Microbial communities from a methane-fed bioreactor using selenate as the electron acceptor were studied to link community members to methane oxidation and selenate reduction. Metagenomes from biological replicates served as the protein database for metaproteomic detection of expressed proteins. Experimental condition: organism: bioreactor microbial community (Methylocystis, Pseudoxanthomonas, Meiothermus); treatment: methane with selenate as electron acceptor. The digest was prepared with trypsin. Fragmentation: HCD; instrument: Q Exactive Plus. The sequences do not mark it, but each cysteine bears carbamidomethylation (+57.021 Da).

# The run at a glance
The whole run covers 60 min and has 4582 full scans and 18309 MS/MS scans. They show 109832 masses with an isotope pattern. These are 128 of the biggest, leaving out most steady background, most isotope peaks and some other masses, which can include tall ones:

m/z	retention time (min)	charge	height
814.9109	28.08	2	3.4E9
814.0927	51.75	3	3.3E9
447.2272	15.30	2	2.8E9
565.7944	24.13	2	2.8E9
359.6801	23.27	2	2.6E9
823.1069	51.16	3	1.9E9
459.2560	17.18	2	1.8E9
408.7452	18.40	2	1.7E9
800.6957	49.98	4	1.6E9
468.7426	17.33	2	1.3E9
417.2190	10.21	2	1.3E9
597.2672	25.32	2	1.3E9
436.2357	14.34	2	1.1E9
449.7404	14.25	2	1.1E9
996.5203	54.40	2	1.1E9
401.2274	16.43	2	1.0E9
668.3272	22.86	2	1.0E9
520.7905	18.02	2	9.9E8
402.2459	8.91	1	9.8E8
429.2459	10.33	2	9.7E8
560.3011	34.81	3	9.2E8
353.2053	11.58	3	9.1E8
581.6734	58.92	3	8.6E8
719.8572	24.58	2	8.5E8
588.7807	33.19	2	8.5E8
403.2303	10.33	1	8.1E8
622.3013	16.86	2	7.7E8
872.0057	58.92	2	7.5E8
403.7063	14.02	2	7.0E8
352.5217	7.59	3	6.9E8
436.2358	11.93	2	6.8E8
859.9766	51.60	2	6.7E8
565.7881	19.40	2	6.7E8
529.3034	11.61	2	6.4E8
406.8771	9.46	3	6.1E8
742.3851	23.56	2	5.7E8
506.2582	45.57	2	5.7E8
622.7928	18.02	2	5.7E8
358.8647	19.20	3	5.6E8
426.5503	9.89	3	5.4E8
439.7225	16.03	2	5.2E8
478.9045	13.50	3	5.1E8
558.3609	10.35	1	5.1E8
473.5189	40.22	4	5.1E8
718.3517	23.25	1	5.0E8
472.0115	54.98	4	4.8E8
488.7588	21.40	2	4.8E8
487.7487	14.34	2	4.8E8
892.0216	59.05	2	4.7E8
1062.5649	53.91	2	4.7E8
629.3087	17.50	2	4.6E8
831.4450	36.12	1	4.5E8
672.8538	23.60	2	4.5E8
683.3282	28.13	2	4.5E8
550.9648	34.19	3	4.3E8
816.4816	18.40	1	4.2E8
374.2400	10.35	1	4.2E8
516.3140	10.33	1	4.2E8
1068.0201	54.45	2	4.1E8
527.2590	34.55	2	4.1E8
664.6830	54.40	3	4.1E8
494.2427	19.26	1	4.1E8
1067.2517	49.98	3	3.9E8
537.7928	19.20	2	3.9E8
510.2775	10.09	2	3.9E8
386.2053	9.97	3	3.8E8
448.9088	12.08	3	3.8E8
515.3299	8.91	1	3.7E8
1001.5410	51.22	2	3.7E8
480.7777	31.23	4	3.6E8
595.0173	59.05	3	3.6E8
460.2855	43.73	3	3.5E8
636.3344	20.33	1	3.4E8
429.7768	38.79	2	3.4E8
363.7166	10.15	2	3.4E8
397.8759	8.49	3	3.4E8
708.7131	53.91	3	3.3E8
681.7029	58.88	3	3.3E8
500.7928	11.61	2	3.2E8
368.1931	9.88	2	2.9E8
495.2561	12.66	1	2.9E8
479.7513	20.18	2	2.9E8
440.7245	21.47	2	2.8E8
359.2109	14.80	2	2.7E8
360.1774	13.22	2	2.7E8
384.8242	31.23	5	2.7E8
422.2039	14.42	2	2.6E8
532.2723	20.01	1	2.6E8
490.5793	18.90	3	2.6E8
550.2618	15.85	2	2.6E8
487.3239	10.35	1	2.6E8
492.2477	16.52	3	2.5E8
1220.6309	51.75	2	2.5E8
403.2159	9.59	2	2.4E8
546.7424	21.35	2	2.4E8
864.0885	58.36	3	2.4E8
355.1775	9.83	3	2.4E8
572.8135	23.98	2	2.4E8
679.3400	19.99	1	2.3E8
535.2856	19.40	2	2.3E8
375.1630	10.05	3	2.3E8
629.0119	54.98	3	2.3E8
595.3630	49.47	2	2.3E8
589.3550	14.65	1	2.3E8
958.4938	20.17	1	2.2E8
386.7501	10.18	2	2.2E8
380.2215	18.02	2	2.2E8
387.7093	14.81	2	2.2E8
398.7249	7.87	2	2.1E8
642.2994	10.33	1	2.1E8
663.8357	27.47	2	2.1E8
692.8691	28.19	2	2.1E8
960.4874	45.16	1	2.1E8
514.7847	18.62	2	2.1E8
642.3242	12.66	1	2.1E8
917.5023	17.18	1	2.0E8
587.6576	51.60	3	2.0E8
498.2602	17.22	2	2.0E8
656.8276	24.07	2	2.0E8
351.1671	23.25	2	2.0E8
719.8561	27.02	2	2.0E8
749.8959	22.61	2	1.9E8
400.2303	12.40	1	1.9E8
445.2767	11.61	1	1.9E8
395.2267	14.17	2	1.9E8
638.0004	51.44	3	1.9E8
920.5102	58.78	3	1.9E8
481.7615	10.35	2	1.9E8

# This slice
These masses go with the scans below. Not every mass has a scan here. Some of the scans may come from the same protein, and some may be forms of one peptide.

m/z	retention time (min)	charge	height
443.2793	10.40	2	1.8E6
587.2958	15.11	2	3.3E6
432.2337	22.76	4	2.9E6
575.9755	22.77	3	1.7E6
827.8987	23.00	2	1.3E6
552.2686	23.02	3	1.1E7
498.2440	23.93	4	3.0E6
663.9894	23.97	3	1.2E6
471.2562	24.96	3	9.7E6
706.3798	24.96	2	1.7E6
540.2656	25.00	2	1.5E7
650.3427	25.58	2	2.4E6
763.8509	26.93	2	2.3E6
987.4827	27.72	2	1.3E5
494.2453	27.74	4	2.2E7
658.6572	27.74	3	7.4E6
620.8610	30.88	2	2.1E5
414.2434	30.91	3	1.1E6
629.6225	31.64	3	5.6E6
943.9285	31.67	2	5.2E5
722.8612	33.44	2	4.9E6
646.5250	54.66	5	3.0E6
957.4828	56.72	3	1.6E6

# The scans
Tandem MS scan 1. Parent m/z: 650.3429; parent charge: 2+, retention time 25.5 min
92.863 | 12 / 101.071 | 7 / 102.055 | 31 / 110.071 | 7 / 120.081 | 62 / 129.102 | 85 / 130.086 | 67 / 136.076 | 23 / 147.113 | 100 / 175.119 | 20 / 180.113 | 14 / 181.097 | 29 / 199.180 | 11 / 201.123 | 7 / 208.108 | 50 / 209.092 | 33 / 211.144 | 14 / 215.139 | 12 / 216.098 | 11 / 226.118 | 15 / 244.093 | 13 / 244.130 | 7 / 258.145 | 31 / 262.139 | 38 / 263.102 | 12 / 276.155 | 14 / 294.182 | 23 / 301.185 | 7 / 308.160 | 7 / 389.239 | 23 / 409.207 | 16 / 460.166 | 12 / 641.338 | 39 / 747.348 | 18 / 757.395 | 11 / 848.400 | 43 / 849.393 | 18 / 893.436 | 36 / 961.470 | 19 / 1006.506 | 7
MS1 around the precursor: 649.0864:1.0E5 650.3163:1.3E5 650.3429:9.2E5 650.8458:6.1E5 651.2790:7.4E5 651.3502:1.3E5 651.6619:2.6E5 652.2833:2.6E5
Ions assigned: 147.113 is y1, 129.102 is y1-H2O, 130.086 is y1-NH3, 208.108 is b2-H2O, 848.400 is y7, 641.338 is prec-H2O(2+), 893.436 is b8-H2O, 209.092 is b2-NH3, 258.145 is y2-H2O, 102.055 is imm. E, 389.239 is y3, 747.348 is y6, 226.118 is b2, 211.144 is internal PI, 276.155 is y2, 244.093 is internal NE, 215.139 is internal LT, 460.166 is internal TNED, 216.098 is internal TN, 101.071 is a1
Candidate: QPILTNEDLEK [0.99]
From: Glutamate synthase [NADPH] large chain (LMG27198_20000, A0A9W6LRY4, Methylocystis echinoides)

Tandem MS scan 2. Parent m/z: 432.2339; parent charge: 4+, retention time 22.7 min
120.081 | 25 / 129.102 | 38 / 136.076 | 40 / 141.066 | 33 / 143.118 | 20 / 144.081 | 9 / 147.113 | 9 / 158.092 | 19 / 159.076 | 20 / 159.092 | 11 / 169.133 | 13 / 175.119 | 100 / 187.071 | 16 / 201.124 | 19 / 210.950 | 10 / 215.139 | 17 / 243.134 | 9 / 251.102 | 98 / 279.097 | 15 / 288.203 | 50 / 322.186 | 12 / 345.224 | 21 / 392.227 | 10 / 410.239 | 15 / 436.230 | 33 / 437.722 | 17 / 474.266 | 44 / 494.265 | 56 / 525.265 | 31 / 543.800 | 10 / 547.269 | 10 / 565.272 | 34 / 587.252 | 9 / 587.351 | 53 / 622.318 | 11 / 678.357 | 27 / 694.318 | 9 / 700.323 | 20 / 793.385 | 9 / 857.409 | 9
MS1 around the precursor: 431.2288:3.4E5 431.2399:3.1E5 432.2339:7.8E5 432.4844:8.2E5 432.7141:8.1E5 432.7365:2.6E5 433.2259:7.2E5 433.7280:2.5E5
Ions assigned: 175.119 is y1, 494.265 is y8(2+), 288.203 is y2, 525.265 is b5-H2O, 159.076 is a2, 158.092 is y1-NH3, 437.722 is y7(2+), 187.071 is b2, 410.239 is b4-H2O, 622.318 is b6-H2O, 543.800 is y9(2+), 857.409 is y7-NH3
Candidate: EGKLDPVIGRDEEIR [0.90]
From: Chaperone protein ClpB (clpB, A0A9W6GSE5, Methylocystis echinoides)

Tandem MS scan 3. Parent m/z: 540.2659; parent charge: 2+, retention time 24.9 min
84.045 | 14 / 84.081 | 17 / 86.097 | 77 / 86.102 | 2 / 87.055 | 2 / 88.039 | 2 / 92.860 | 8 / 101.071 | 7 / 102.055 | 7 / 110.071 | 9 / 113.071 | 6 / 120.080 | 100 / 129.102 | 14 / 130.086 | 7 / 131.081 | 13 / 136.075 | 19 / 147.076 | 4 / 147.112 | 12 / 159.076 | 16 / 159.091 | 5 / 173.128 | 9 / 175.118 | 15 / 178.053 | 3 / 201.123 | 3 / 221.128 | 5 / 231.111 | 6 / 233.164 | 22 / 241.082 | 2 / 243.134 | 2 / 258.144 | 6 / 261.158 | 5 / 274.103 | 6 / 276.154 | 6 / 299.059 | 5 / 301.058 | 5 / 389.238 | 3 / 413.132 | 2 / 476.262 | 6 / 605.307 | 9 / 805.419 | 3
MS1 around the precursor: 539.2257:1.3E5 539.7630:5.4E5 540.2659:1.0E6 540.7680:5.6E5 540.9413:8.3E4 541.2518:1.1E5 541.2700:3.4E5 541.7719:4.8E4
Ions assigned: 120.080 is imm. F, 86.097 is imm. L/I, 233.164 is a2, 84.081 is imm. K-NH3, 84.045 is imm. E-H2O, 129.102 is y1-H2O, 147.112 is y1, 102.055 is imm. E, 130.086 is y1-NH3, 258.144 is y2-H2O, 276.154 is y2, 261.158 is b2, 389.238 is y3, 88.039 is imm. D, 243.134 is internal LE
Candidate: FLEEGDIEK [0.95]
From: a variant or close relative of Metalloprotease (F7D13_11960, A0ABX6EIW4, Methylocystis rosea)

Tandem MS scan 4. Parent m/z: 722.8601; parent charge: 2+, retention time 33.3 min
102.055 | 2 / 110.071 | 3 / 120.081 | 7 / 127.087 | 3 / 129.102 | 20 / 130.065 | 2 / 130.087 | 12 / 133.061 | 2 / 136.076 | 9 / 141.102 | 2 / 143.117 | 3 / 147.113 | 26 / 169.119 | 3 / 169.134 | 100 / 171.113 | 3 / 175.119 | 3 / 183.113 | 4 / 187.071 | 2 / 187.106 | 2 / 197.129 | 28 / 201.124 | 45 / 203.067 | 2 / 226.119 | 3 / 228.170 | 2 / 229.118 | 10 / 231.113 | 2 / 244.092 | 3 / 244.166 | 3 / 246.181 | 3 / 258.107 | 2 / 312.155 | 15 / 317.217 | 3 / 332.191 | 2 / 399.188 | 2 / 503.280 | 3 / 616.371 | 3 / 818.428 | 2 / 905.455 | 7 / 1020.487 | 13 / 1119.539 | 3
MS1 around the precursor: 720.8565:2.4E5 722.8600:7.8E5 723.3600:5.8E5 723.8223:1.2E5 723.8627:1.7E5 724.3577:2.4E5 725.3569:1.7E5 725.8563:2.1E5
Ions assigned: 201.124 is a2, 147.113 is y1, 129.102 is y1-H2O, 312.155 is internal PVD, 1020.487 is y10, 130.087 is y1-NH3, 229.118 is b2, 905.455 is y9, 1119.539 is y11, 503.280 is y5, 317.217 is y3, 616.371 is y6, 246.181 is y2, 102.055 is imm. E, 228.170 is y2-H2O, 818.428 is y8, 258.107 is internal GEA, 399.188 is internal PVDS
Candidate: DLPVDSSDLGEAVK [0.99]
From: a variant or close relative of Glutamate synthase [NADPH] large chain (LMG27198_20000, A0A9W6LRY4, Methylocystis echinoides)

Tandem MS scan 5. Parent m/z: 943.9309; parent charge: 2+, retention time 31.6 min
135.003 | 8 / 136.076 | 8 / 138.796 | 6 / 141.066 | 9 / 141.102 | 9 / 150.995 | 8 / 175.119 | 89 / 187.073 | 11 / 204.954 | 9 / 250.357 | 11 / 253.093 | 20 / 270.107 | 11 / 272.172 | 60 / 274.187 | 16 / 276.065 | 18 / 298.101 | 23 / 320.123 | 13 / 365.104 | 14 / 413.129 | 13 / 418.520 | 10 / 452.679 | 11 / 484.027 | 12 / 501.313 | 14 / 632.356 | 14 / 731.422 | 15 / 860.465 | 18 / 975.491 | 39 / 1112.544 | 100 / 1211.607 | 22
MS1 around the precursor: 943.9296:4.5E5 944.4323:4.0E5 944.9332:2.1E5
Ions assigned: 1112.544 is y9, 175.119 is y1, 975.491 is y8, 298.101 is b3-H2O, 1211.607 is y10, 253.093 is internal HD, 860.465 is y7, 274.187 is y2, 731.422 is y6, 632.356 is y5, 501.313 is y4, 413.129 is b4-H2O, 187.073 is b2
Candidate: EGEDSSAVHDEVMQVVR [0.99]
From: Chaperone protein ClpB (clpB, A0A9W6GSE5, Methylocystis echinoides)

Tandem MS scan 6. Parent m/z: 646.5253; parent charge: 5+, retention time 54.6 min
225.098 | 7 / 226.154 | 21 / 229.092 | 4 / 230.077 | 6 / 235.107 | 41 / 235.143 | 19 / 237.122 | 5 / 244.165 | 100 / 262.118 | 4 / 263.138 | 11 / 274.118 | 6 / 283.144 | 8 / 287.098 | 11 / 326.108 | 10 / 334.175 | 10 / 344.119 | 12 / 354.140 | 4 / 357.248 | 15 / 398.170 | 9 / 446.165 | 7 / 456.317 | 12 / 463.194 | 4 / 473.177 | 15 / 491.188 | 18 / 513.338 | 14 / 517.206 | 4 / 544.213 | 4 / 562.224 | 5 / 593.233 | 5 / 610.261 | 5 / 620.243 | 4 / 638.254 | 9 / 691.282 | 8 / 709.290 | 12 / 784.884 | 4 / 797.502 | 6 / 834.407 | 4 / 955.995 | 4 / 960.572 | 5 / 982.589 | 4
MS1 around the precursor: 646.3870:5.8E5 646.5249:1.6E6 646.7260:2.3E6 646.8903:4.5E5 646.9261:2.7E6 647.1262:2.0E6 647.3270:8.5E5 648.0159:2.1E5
Ions assigned: 244.165 is y2, 235.107 is internal AY, 226.154 is y2-H2O, 235.143 is internal YV-CO, 491.188 is b6, 357.248 is y3, 473.177 is b6-H2O, 709.290 is b8, 263.138 is internal YV, 287.098 is internal GGGD, 334.175 is internal AYV, 638.254 is b7, 398.170 is internal YAY, 691.282 is b8-H2O, 225.098 is internal SH, 230.077 is internal GGD, 610.261 is a7, 955.995 is y17(2+), 262.118 is b3, 463.194 is a6, 620.243 is b7-H2O, 354.140 is internal SHE, 229.092 is internal GGGG
Candidate: FGGGGDFAYAYVISHEMGHHVQN(+0.98)LLGILPK [0.30]; else FGGGGDFAYAYVISHEMGHHVQ(+0.98)NLLGILPK [0.20]
From: Metalloprotease (F7D13_11960, A0ABX6EIW4, Methylocystis rosea), if the peptide is right

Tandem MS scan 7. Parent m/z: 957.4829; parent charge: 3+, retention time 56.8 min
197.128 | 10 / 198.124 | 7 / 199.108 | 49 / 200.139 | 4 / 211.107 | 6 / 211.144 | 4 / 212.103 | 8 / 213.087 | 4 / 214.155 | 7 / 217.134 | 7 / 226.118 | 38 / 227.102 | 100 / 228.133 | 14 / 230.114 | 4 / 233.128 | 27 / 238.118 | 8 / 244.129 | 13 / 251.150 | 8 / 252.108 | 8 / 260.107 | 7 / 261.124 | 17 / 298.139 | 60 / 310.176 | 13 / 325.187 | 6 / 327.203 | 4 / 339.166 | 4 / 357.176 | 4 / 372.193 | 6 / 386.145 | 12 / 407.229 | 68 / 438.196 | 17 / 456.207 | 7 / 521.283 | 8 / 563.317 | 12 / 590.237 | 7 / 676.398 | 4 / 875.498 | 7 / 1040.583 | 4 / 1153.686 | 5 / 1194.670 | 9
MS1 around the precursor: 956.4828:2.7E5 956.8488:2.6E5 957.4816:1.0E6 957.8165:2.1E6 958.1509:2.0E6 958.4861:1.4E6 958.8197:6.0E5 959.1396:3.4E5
Ions assigned: 407.229 is y3, 298.139 is internal PQ(+0.98)A, 438.196 is b5-H2O, 228.133 is a3, 310.176 is y2, 386.145 is internal PQC, 563.317 is y5, 238.118 is b3-H2O, 456.207 is b5, 590.237 is internal PQCGF, 1153.686 is y10, 676.398 is y6, 1040.583 is y9, 327.203 is internal QVV
Candidate: GTPQ(+0.98)APQCGFSMQVVQILNHLGVPYK [0.85]
From: Glutaredoxin (grlA, A0A9W6GQR8, Methylocystis echinoides)

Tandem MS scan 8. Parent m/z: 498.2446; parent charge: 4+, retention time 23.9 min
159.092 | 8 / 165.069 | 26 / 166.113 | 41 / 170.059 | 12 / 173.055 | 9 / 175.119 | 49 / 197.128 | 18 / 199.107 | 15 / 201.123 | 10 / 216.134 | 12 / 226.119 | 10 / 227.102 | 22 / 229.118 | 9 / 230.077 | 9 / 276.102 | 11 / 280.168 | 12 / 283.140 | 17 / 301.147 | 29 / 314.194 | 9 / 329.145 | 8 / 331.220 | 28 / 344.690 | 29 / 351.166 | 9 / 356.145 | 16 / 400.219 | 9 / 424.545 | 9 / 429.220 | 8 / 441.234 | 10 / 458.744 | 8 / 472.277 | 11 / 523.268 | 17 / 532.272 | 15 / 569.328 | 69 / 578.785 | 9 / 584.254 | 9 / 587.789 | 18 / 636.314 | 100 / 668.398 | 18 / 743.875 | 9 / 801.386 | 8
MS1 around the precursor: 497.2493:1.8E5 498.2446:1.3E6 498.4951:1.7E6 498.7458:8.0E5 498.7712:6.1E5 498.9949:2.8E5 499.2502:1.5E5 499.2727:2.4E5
Ions assigned: 636.314 is y10(2+), 175.119 is y1, 166.113 is y2(2+), 344.690 is y5(2+), 331.220 is y2, 227.102 is internal PE, 587.789 is y9(2+), 523.268 is y8(2+), 356.145 is internal PEE, 199.107 is internal PE-CO, 216.134 is internal SK, 280.168 is y4(2+), 276.102 is b2, 201.123 is internal ID-CO, 743.875 is y12(2+), 424.545 is y10(3+), 229.118 is internal ID, 351.166 is b6-H2O(2+), 584.254 is internal PEELD, 578.785 is y9-H2O(2+), 314.194 is y2-NH3, 458.744 is y7(2+), 429.220 is y3-NH3, 801.386 is y13(2+)
Candidate: M(+15.99)QIDSKPEELDELDRR [0.99]
From: Chaperone protein ClpB (clpB, A0A9W6GSE5, Methylocystis echinoides)

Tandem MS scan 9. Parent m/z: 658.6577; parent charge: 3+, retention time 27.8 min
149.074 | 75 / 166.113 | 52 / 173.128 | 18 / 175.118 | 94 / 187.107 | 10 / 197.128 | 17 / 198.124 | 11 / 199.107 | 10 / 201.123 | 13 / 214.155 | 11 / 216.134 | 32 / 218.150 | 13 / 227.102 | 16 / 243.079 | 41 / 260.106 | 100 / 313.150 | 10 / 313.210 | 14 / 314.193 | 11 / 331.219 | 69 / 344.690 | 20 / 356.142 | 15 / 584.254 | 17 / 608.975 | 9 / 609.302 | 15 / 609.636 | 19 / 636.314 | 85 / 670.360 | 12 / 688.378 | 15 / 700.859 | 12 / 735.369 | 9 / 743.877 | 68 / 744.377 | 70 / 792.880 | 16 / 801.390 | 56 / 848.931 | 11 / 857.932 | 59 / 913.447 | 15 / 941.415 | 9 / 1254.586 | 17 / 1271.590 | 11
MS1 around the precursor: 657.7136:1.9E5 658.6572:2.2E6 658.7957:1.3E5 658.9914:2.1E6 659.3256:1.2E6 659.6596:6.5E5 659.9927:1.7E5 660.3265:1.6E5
Against scan 8, the neutral mass is about 16.00 Da lighter. Shared peaks include scan 8's y1, y2, y2(2+), y5(2+), y10(2+), y12(2+) and y13(2+). Moved by the same mass: scan 8's b2 to 260.106.
Ions assigned: 260.106 is b2, 175.118 is y1, 636.314 is y10(2+), 744.377 is y12(2+) iso1, 331.219 is y2, 743.877 is y12(2+), 857.932 is y14(2+), 801.390 is y13(2+), 166.113 is y2(2+), 243.079 is b2-NH3, 216.134 is internal SK, 344.690 is y5(2+), 1254.586 is y10-NH3, 584.254 is internal PEELD, 792.880 is y13-NH3(2+), 227.102 is internal PE, 688.378 is y5, 356.142 is internal PEE, 913.447 is y15-NH3(2+), 313.210 is y2-H2O, 670.360 is y5-H2O, 198.124 is internal SK-H2O, 314.193 is y2-NH3, 848.931 is y14-H2O(2+), 199.107 is internal PE-CO, 735.369 is y12-NH3(2+)
Candidate: MQIDSKPEELDELDRR [0.90]
From: Chaperone protein ClpB (clpB, A0A9W6GSE5, Methylocystis echinoides)

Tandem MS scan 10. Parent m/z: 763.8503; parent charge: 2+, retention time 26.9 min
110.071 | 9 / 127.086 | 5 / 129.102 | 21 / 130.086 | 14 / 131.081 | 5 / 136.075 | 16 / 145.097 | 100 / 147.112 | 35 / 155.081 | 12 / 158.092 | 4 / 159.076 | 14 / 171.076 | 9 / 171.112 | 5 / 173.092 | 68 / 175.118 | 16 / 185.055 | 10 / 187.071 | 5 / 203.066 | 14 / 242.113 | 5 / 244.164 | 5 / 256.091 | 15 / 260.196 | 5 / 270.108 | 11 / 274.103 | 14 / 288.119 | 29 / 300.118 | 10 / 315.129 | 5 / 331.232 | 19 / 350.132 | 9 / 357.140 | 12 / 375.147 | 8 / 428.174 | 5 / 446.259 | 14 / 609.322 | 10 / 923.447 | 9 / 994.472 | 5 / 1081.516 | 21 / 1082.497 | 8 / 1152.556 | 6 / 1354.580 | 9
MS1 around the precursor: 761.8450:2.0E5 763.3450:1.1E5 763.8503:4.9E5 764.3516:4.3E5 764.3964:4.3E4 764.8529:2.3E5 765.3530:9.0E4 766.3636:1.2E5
Ions assigned: 145.097 is a2, 173.092 is b2, 147.112 is y1, 288.119 is b3, 1081.516 is y10, 129.102 is y1-H2O, 331.232 is y3, 136.075 is imm. Y, 256.091 is internal ADS-H2O, 159.076 is internal SA, 274.103 is internal ADS, 446.259 is y4, 130.086 is y1-NH3, 203.066 is internal DS, 155.081 is b2-H2O, 357.140 is b4-H2O, 270.108 is b3-H2O, 609.322 is y5, 185.055 is internal DS-H2O, 923.447 is y8, 350.132 is internal AYD, 375.147 is b4, 1152.556 is y11, 994.472 is y9, 260.196 is y2, 131.081 is internal SA-CO, 187.071 is internal AD, 315.129 is internal AEN, 428.174 is b5-H2O
Candidate: TADSASAENAYDALK [0.99]
From: a variant or close relative of Chaperone protein ClpB (clpB, A0A9W6GSE5, Methylocystis echinoides)

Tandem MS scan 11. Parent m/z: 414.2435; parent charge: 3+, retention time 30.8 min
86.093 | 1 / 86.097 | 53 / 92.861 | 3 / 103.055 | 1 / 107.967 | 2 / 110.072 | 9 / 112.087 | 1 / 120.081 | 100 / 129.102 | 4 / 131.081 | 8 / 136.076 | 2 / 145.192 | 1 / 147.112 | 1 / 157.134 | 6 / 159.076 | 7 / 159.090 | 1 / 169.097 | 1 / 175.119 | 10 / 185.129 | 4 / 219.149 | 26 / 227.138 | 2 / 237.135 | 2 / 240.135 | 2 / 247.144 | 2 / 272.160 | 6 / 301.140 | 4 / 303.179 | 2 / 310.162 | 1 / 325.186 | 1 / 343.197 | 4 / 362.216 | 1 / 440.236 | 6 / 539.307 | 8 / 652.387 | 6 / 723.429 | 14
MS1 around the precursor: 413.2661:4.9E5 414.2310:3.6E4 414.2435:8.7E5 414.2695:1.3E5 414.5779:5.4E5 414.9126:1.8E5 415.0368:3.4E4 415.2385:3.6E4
Ions assigned: 120.081 is imm. F, 86.097 is imm. L/I, 219.149 is a2, 723.429 is y6, 175.119 is y1, 110.072 is imm. H, 131.081 is internal SA-CO, 539.307 is y4, 159.076 is internal SA, 157.134 is internal AI-CO, 440.236 is y3, 272.160 is internal SAI, 652.387 is y5, 185.129 is internal AI, 343.197 is internal SAIA, 303.179 is y2, 237.135 is internal VH, 247.144 is b2, 362.216 is y6(2+), 112.087 is imm. R-NH3
Candidate: FVSAIALVHQR [0.99]
From: Glutamate synthase [NADPH] large chain (LMG27198_20000, A0A9W6LRY4, Methylocystis echinoides)

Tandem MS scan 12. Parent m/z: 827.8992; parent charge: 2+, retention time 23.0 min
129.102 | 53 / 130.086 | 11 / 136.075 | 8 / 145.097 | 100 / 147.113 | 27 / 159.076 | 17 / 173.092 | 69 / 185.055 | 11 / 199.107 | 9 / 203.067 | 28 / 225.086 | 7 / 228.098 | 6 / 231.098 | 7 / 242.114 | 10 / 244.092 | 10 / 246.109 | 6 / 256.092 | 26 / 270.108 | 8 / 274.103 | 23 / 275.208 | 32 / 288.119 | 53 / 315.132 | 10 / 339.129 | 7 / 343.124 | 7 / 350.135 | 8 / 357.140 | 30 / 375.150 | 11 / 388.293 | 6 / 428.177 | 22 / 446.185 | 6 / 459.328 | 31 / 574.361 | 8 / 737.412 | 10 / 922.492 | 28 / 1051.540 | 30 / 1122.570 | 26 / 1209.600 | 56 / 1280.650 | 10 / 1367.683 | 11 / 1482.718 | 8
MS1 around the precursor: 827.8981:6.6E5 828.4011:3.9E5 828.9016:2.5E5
Relative to scan 10, this peptide measures about 128.10 Da heavier. The peaks in common include scan 10's b2, b3, b4 and y1. Moved by the same mass: scan 10's y2 to 388.293 (y3 here), y3 to 459.328 (y4 here), y4 to 574.361 (y5 here), y5 to 737.412 (y6 here), y8 to 1051.540 (y9 here).
Ions assigned: 145.097 is a2, 173.092 is b2, 1209.600 is y11, 288.119 is b3, 129.102 is y1-H2O, 275.208 is y2, 459.328 is y4, 1051.540 is y9, 357.140 is b4-H2O, 922.492 is y8, 203.067 is internal DS, 147.113 is y1, 1122.570 is y10, 256.092 is internal ADS-H2O, 274.103 is internal ADS, 428.177 is b5-H2O, 159.076 is internal SA, 375.150 is b4, 130.086 is y1-NH3, 185.055 is internal DS-H2O, 1367.683 is y13, 244.092 is internal EN, 737.412 is y6, 1280.650 is y12, 315.132 is internal AEN, 350.135 is internal AYD, 270.108 is b3-H2O, 574.361 is y5, 136.075 is imm. Y, 1482.718 is y14, 388.293 is y3, 228.098 is internal SAS-H2O, 246.109 is internal SAS, 446.185 is b5
Candidate: TADSASAENAYDALKK [0.99]
From: a variant or close relative of Chaperone protein ClpB (clpB, A0A9W6GSE5, Methylocystis echinoides)

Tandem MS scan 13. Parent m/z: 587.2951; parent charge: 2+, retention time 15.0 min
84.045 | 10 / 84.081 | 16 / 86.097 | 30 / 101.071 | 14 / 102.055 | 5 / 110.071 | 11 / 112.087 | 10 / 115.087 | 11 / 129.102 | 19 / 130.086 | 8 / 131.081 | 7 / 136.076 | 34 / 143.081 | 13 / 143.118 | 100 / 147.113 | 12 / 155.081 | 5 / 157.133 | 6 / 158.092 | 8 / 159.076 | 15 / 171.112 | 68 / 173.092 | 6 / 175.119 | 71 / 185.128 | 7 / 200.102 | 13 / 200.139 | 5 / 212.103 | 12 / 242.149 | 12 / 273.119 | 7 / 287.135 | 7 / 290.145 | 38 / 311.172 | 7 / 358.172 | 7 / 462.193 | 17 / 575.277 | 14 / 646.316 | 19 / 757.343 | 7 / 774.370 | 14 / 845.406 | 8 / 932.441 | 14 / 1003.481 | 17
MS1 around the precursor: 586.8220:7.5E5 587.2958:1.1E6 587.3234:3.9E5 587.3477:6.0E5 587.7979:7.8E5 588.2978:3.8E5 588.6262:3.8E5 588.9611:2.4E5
Ions assigned: 143.118 is a2, 175.119 is y1, 171.112 is b2, 290.145 is y2, 86.097 is imm. L/I, 646.316 is y6, 462.193 is y4, 1003.481 is y10, 159.076 is internal AS, 575.277 is y5, 774.370 is y7, 101.071 is imm. Q, 932.441 is y9, 200.102 is internal AQ, 242.149 is b3, 84.045 is imm. Q-NH3, 112.087 is imm. R-NH3, 845.406 is y8, 158.092 is y1-NH3, 287.135 is internal SAQ, 358.172 is internal ASAQ, 185.128 is internal AI, 273.119 is y2-NH3, 311.172 is b4-H2O, 757.343 is y7-NH3, 131.081 is internal AS-CO, 157.133 is internal AI-CO
Candidate: AVASAQAIGDDR [0.99]
From: Metalloprotease (F7D13_11960, A0ABX6EIW4, Methylocystis rosea)

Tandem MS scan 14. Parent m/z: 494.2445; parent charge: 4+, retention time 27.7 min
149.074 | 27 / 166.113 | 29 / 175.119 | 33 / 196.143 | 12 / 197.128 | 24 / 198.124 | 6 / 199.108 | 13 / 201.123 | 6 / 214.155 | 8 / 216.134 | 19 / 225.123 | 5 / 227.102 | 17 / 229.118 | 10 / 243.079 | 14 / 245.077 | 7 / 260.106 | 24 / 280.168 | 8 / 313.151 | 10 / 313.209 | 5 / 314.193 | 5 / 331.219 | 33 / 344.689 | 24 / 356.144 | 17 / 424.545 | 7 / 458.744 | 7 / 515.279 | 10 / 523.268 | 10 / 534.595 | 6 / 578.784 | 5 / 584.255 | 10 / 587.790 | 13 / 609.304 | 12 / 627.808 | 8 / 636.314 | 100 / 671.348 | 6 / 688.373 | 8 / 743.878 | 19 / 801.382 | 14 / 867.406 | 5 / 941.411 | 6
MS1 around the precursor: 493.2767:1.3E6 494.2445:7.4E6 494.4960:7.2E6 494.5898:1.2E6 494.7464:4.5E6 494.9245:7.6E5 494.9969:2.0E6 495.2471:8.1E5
Same neutral mass as scan 9, in a different charge state and at about the same time. Shared peaks include that scan's b2, y1, y2, y2(2+), y5, y5(2+), y10(2+) and y12(2+).
Ions assigned: 636.314 is y10(2+), 331.219 is y2, 175.119 is y1, 166.113 is y2(2+), 260.106 is b2, 344.689 is y5(2+), 216.134 is internal SK, 743.878 is y12(2+), 227.102 is internal PE, 356.144 is internal PEE, 243.079 is b2-NH3, 587.790 is y9(2+), 199.108 is internal PE-CO, 584.255 is internal PEELD, 229.118 is internal ID, 523.268 is y8(2+), 280.168 is y4(2+), 688.373 is y5, 458.744 is y7(2+), 245.077 is internal DE, 424.545 is y10(3+), 671.348 is y5-NH3, 198.124 is internal SK-H2O, 201.123 is internal ID-CO, 534.595 is y13(3+), 313.209 is y2-H2O, 314.193 is y2-NH3, 578.784 is y9-H2O(2+)
Candidate: MQIDSKPEELDELDRR [0.99]
From: Chaperone protein ClpB (clpB, A0A9W6GSE5, Methylocystis echinoides)

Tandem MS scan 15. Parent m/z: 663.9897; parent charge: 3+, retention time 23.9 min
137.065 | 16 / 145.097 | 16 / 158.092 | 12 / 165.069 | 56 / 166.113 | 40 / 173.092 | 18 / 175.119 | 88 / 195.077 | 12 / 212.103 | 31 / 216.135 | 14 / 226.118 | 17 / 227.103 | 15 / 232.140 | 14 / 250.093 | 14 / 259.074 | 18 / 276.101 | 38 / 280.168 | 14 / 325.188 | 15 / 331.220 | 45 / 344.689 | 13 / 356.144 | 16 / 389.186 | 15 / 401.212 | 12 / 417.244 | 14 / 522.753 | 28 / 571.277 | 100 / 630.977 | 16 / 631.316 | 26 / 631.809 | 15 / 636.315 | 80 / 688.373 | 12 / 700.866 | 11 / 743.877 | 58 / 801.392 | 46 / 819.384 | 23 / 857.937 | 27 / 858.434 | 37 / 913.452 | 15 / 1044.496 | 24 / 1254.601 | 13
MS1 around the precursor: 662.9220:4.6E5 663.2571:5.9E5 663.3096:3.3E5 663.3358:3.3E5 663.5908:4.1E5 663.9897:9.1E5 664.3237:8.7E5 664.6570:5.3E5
The same neutral mass as scan 8, in a different charge state and at about the same time. The peaks in common include that scan's y1, y2, y2(2+), y4(2+), y5(2+), y10(2+), y12(2+) and y13(2+).
Ions assigned: 175.119 is y1, 636.315 is y10(2+), 743.877 is y12(2+), 801.392 is y13(2+), 331.220 is y2, 166.113 is y2(2+), 276.101 is b2, 858.434 is y14(2+) iso1, 212.103 is b2-CH4SO, 857.937 is y14(2+), 259.074 is b2-NH3, 356.144 is internal PEE, 227.103 is internal PE, 913.452 is y15-NH3(2+), 389.186 is b3, 325.188 is b3-CH4SO, 216.135 is internal SK, 280.168 is y4(2+), 1254.601 is y10-NH3, 344.689 is y5(2+), 688.373 is y5, 158.092 is y1-NH3
Candidate: M(+15.99)QIDSKPEELDELDRR [0.99]
From: Chaperone protein ClpB (clpB, A0A9W6GSE5, Methylocystis echinoides)

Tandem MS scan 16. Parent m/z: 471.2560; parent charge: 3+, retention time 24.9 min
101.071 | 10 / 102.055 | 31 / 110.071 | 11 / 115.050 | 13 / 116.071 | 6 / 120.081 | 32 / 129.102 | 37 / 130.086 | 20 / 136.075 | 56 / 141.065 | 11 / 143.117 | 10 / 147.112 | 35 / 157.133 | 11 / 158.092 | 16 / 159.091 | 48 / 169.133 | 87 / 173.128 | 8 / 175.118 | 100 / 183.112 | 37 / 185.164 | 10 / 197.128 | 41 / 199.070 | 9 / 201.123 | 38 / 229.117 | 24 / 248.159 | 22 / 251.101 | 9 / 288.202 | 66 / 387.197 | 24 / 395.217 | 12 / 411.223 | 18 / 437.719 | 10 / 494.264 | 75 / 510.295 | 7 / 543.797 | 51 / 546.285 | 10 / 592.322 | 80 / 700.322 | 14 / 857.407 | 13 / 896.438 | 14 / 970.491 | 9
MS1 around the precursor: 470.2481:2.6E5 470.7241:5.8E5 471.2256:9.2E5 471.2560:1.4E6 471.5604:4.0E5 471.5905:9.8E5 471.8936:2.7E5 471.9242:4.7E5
Against scan 2, the neutral mass is about 314.16 Da lighter. Recurring here: scan 2's y1, y2, y7(2+), y8(2+) and y9(2+).
Ions assigned: 175.118 is y1, 169.133 is internal PV-CO, 592.322 is y10(2+), 494.264 is y8(2+), 288.202 is y2, 543.797 is y9(2+), 197.128 is internal PV, 201.123 is a2, 102.055 is imm. E, 229.117 is b2, 158.092 is y1-NH3, 857.407 is y7-NH3, 395.217 is y10(3+), 546.285 is y4, 437.719 is y7(2+), 970.491 is y8-NH3
Candidate: LDPVIGRDEEIR [0.99]
From: Chaperone protein ClpB (clpB, A0A9W6GSE5, Methylocystis echinoides)

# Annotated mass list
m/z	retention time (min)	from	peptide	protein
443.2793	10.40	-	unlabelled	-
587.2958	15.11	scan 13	AVASAQAIGDDR	Metalloprotease (A0ABX6EIW4)
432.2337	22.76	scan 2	EGKLDPVIGRDEEIR	clpB
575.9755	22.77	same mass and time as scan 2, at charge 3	EGKLDPVIGRDEEIR	clpB
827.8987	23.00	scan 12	TADSASAENAYDALKK	a variant or close relative of clpB
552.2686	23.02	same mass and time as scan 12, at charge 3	TADSASAENAYDALKK	a variant or close relative of clpB
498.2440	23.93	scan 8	M(+15.99)QIDSKPEELDELDRR	clpB
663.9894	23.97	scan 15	M(+15.99)QIDSKPEELDELDRR	clpB
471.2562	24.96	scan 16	LDPVIGRDEEIR	clpB
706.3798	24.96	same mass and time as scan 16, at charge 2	LDPVIGRDEEIR	clpB
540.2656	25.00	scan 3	FLEEGDIEK	a variant or close relative of Metalloprotease (A0ABX6EIW4)
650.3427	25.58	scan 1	QPILTNEDLEK	Glutamate synthase [NADPH] large chain (A0A9W6LRY4)
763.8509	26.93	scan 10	TADSASAENAYDALK	a variant or close relative of clpB
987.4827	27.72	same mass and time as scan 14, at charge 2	MQIDSKPEELDELDRR	clpB
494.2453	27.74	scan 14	MQIDSKPEELDELDRR	clpB
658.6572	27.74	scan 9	MQIDSKPEELDELDRR	clpB
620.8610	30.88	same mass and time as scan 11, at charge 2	FVSAIALVHQR	Glutamate synthase [NADPH] large chain (A0A9W6LRY4)
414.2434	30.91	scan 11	FVSAIALVHQR	Glutamate synthase [NADPH] large chain (A0A9W6LRY4)
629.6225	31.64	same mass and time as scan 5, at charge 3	EGEDSSAVHDEVMQVVR	clpB
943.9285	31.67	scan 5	EGEDSSAVHDEVMQVVR	clpB
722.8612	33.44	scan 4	DLPVDSSDLGEAVK	a variant or close relative of Glutamate synthase [NADPH] large chain (A0A9W6LRY4)
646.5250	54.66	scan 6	FGGGGDFAYAYVISHEMGHHVQN(+0.98)LLGILPK (only a guess)	Metalloprotease (A0ABX6EIW4), if the peptide is right
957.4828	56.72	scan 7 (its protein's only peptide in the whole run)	GTPQ(+0.98)APQCGFSMQVVQILNHLGVPYK	grlA (rests on one peptide)

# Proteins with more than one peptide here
- Scans 1, 4 and 11: 3 peptides of Glutamate synthase [NADPH] large chain (LMG27198_20000, A0A9W6LRY4, Methylocystis echinoides) or of its close relatives.
- Scans 2, 5, 8, 9, 10, 12, 14, 15 and 16: 6 peptides of Chaperone protein ClpB (clpB, A0A9W6GSE5, Methylocystis echinoides) or of its close relatives.
- Scans 3 and 13: 2 peptides of Metalloprotease (F7D13_11960, A0ABX6EIW4, Methylocystis rosea) or of its close relatives. Scan 6 may belong here too.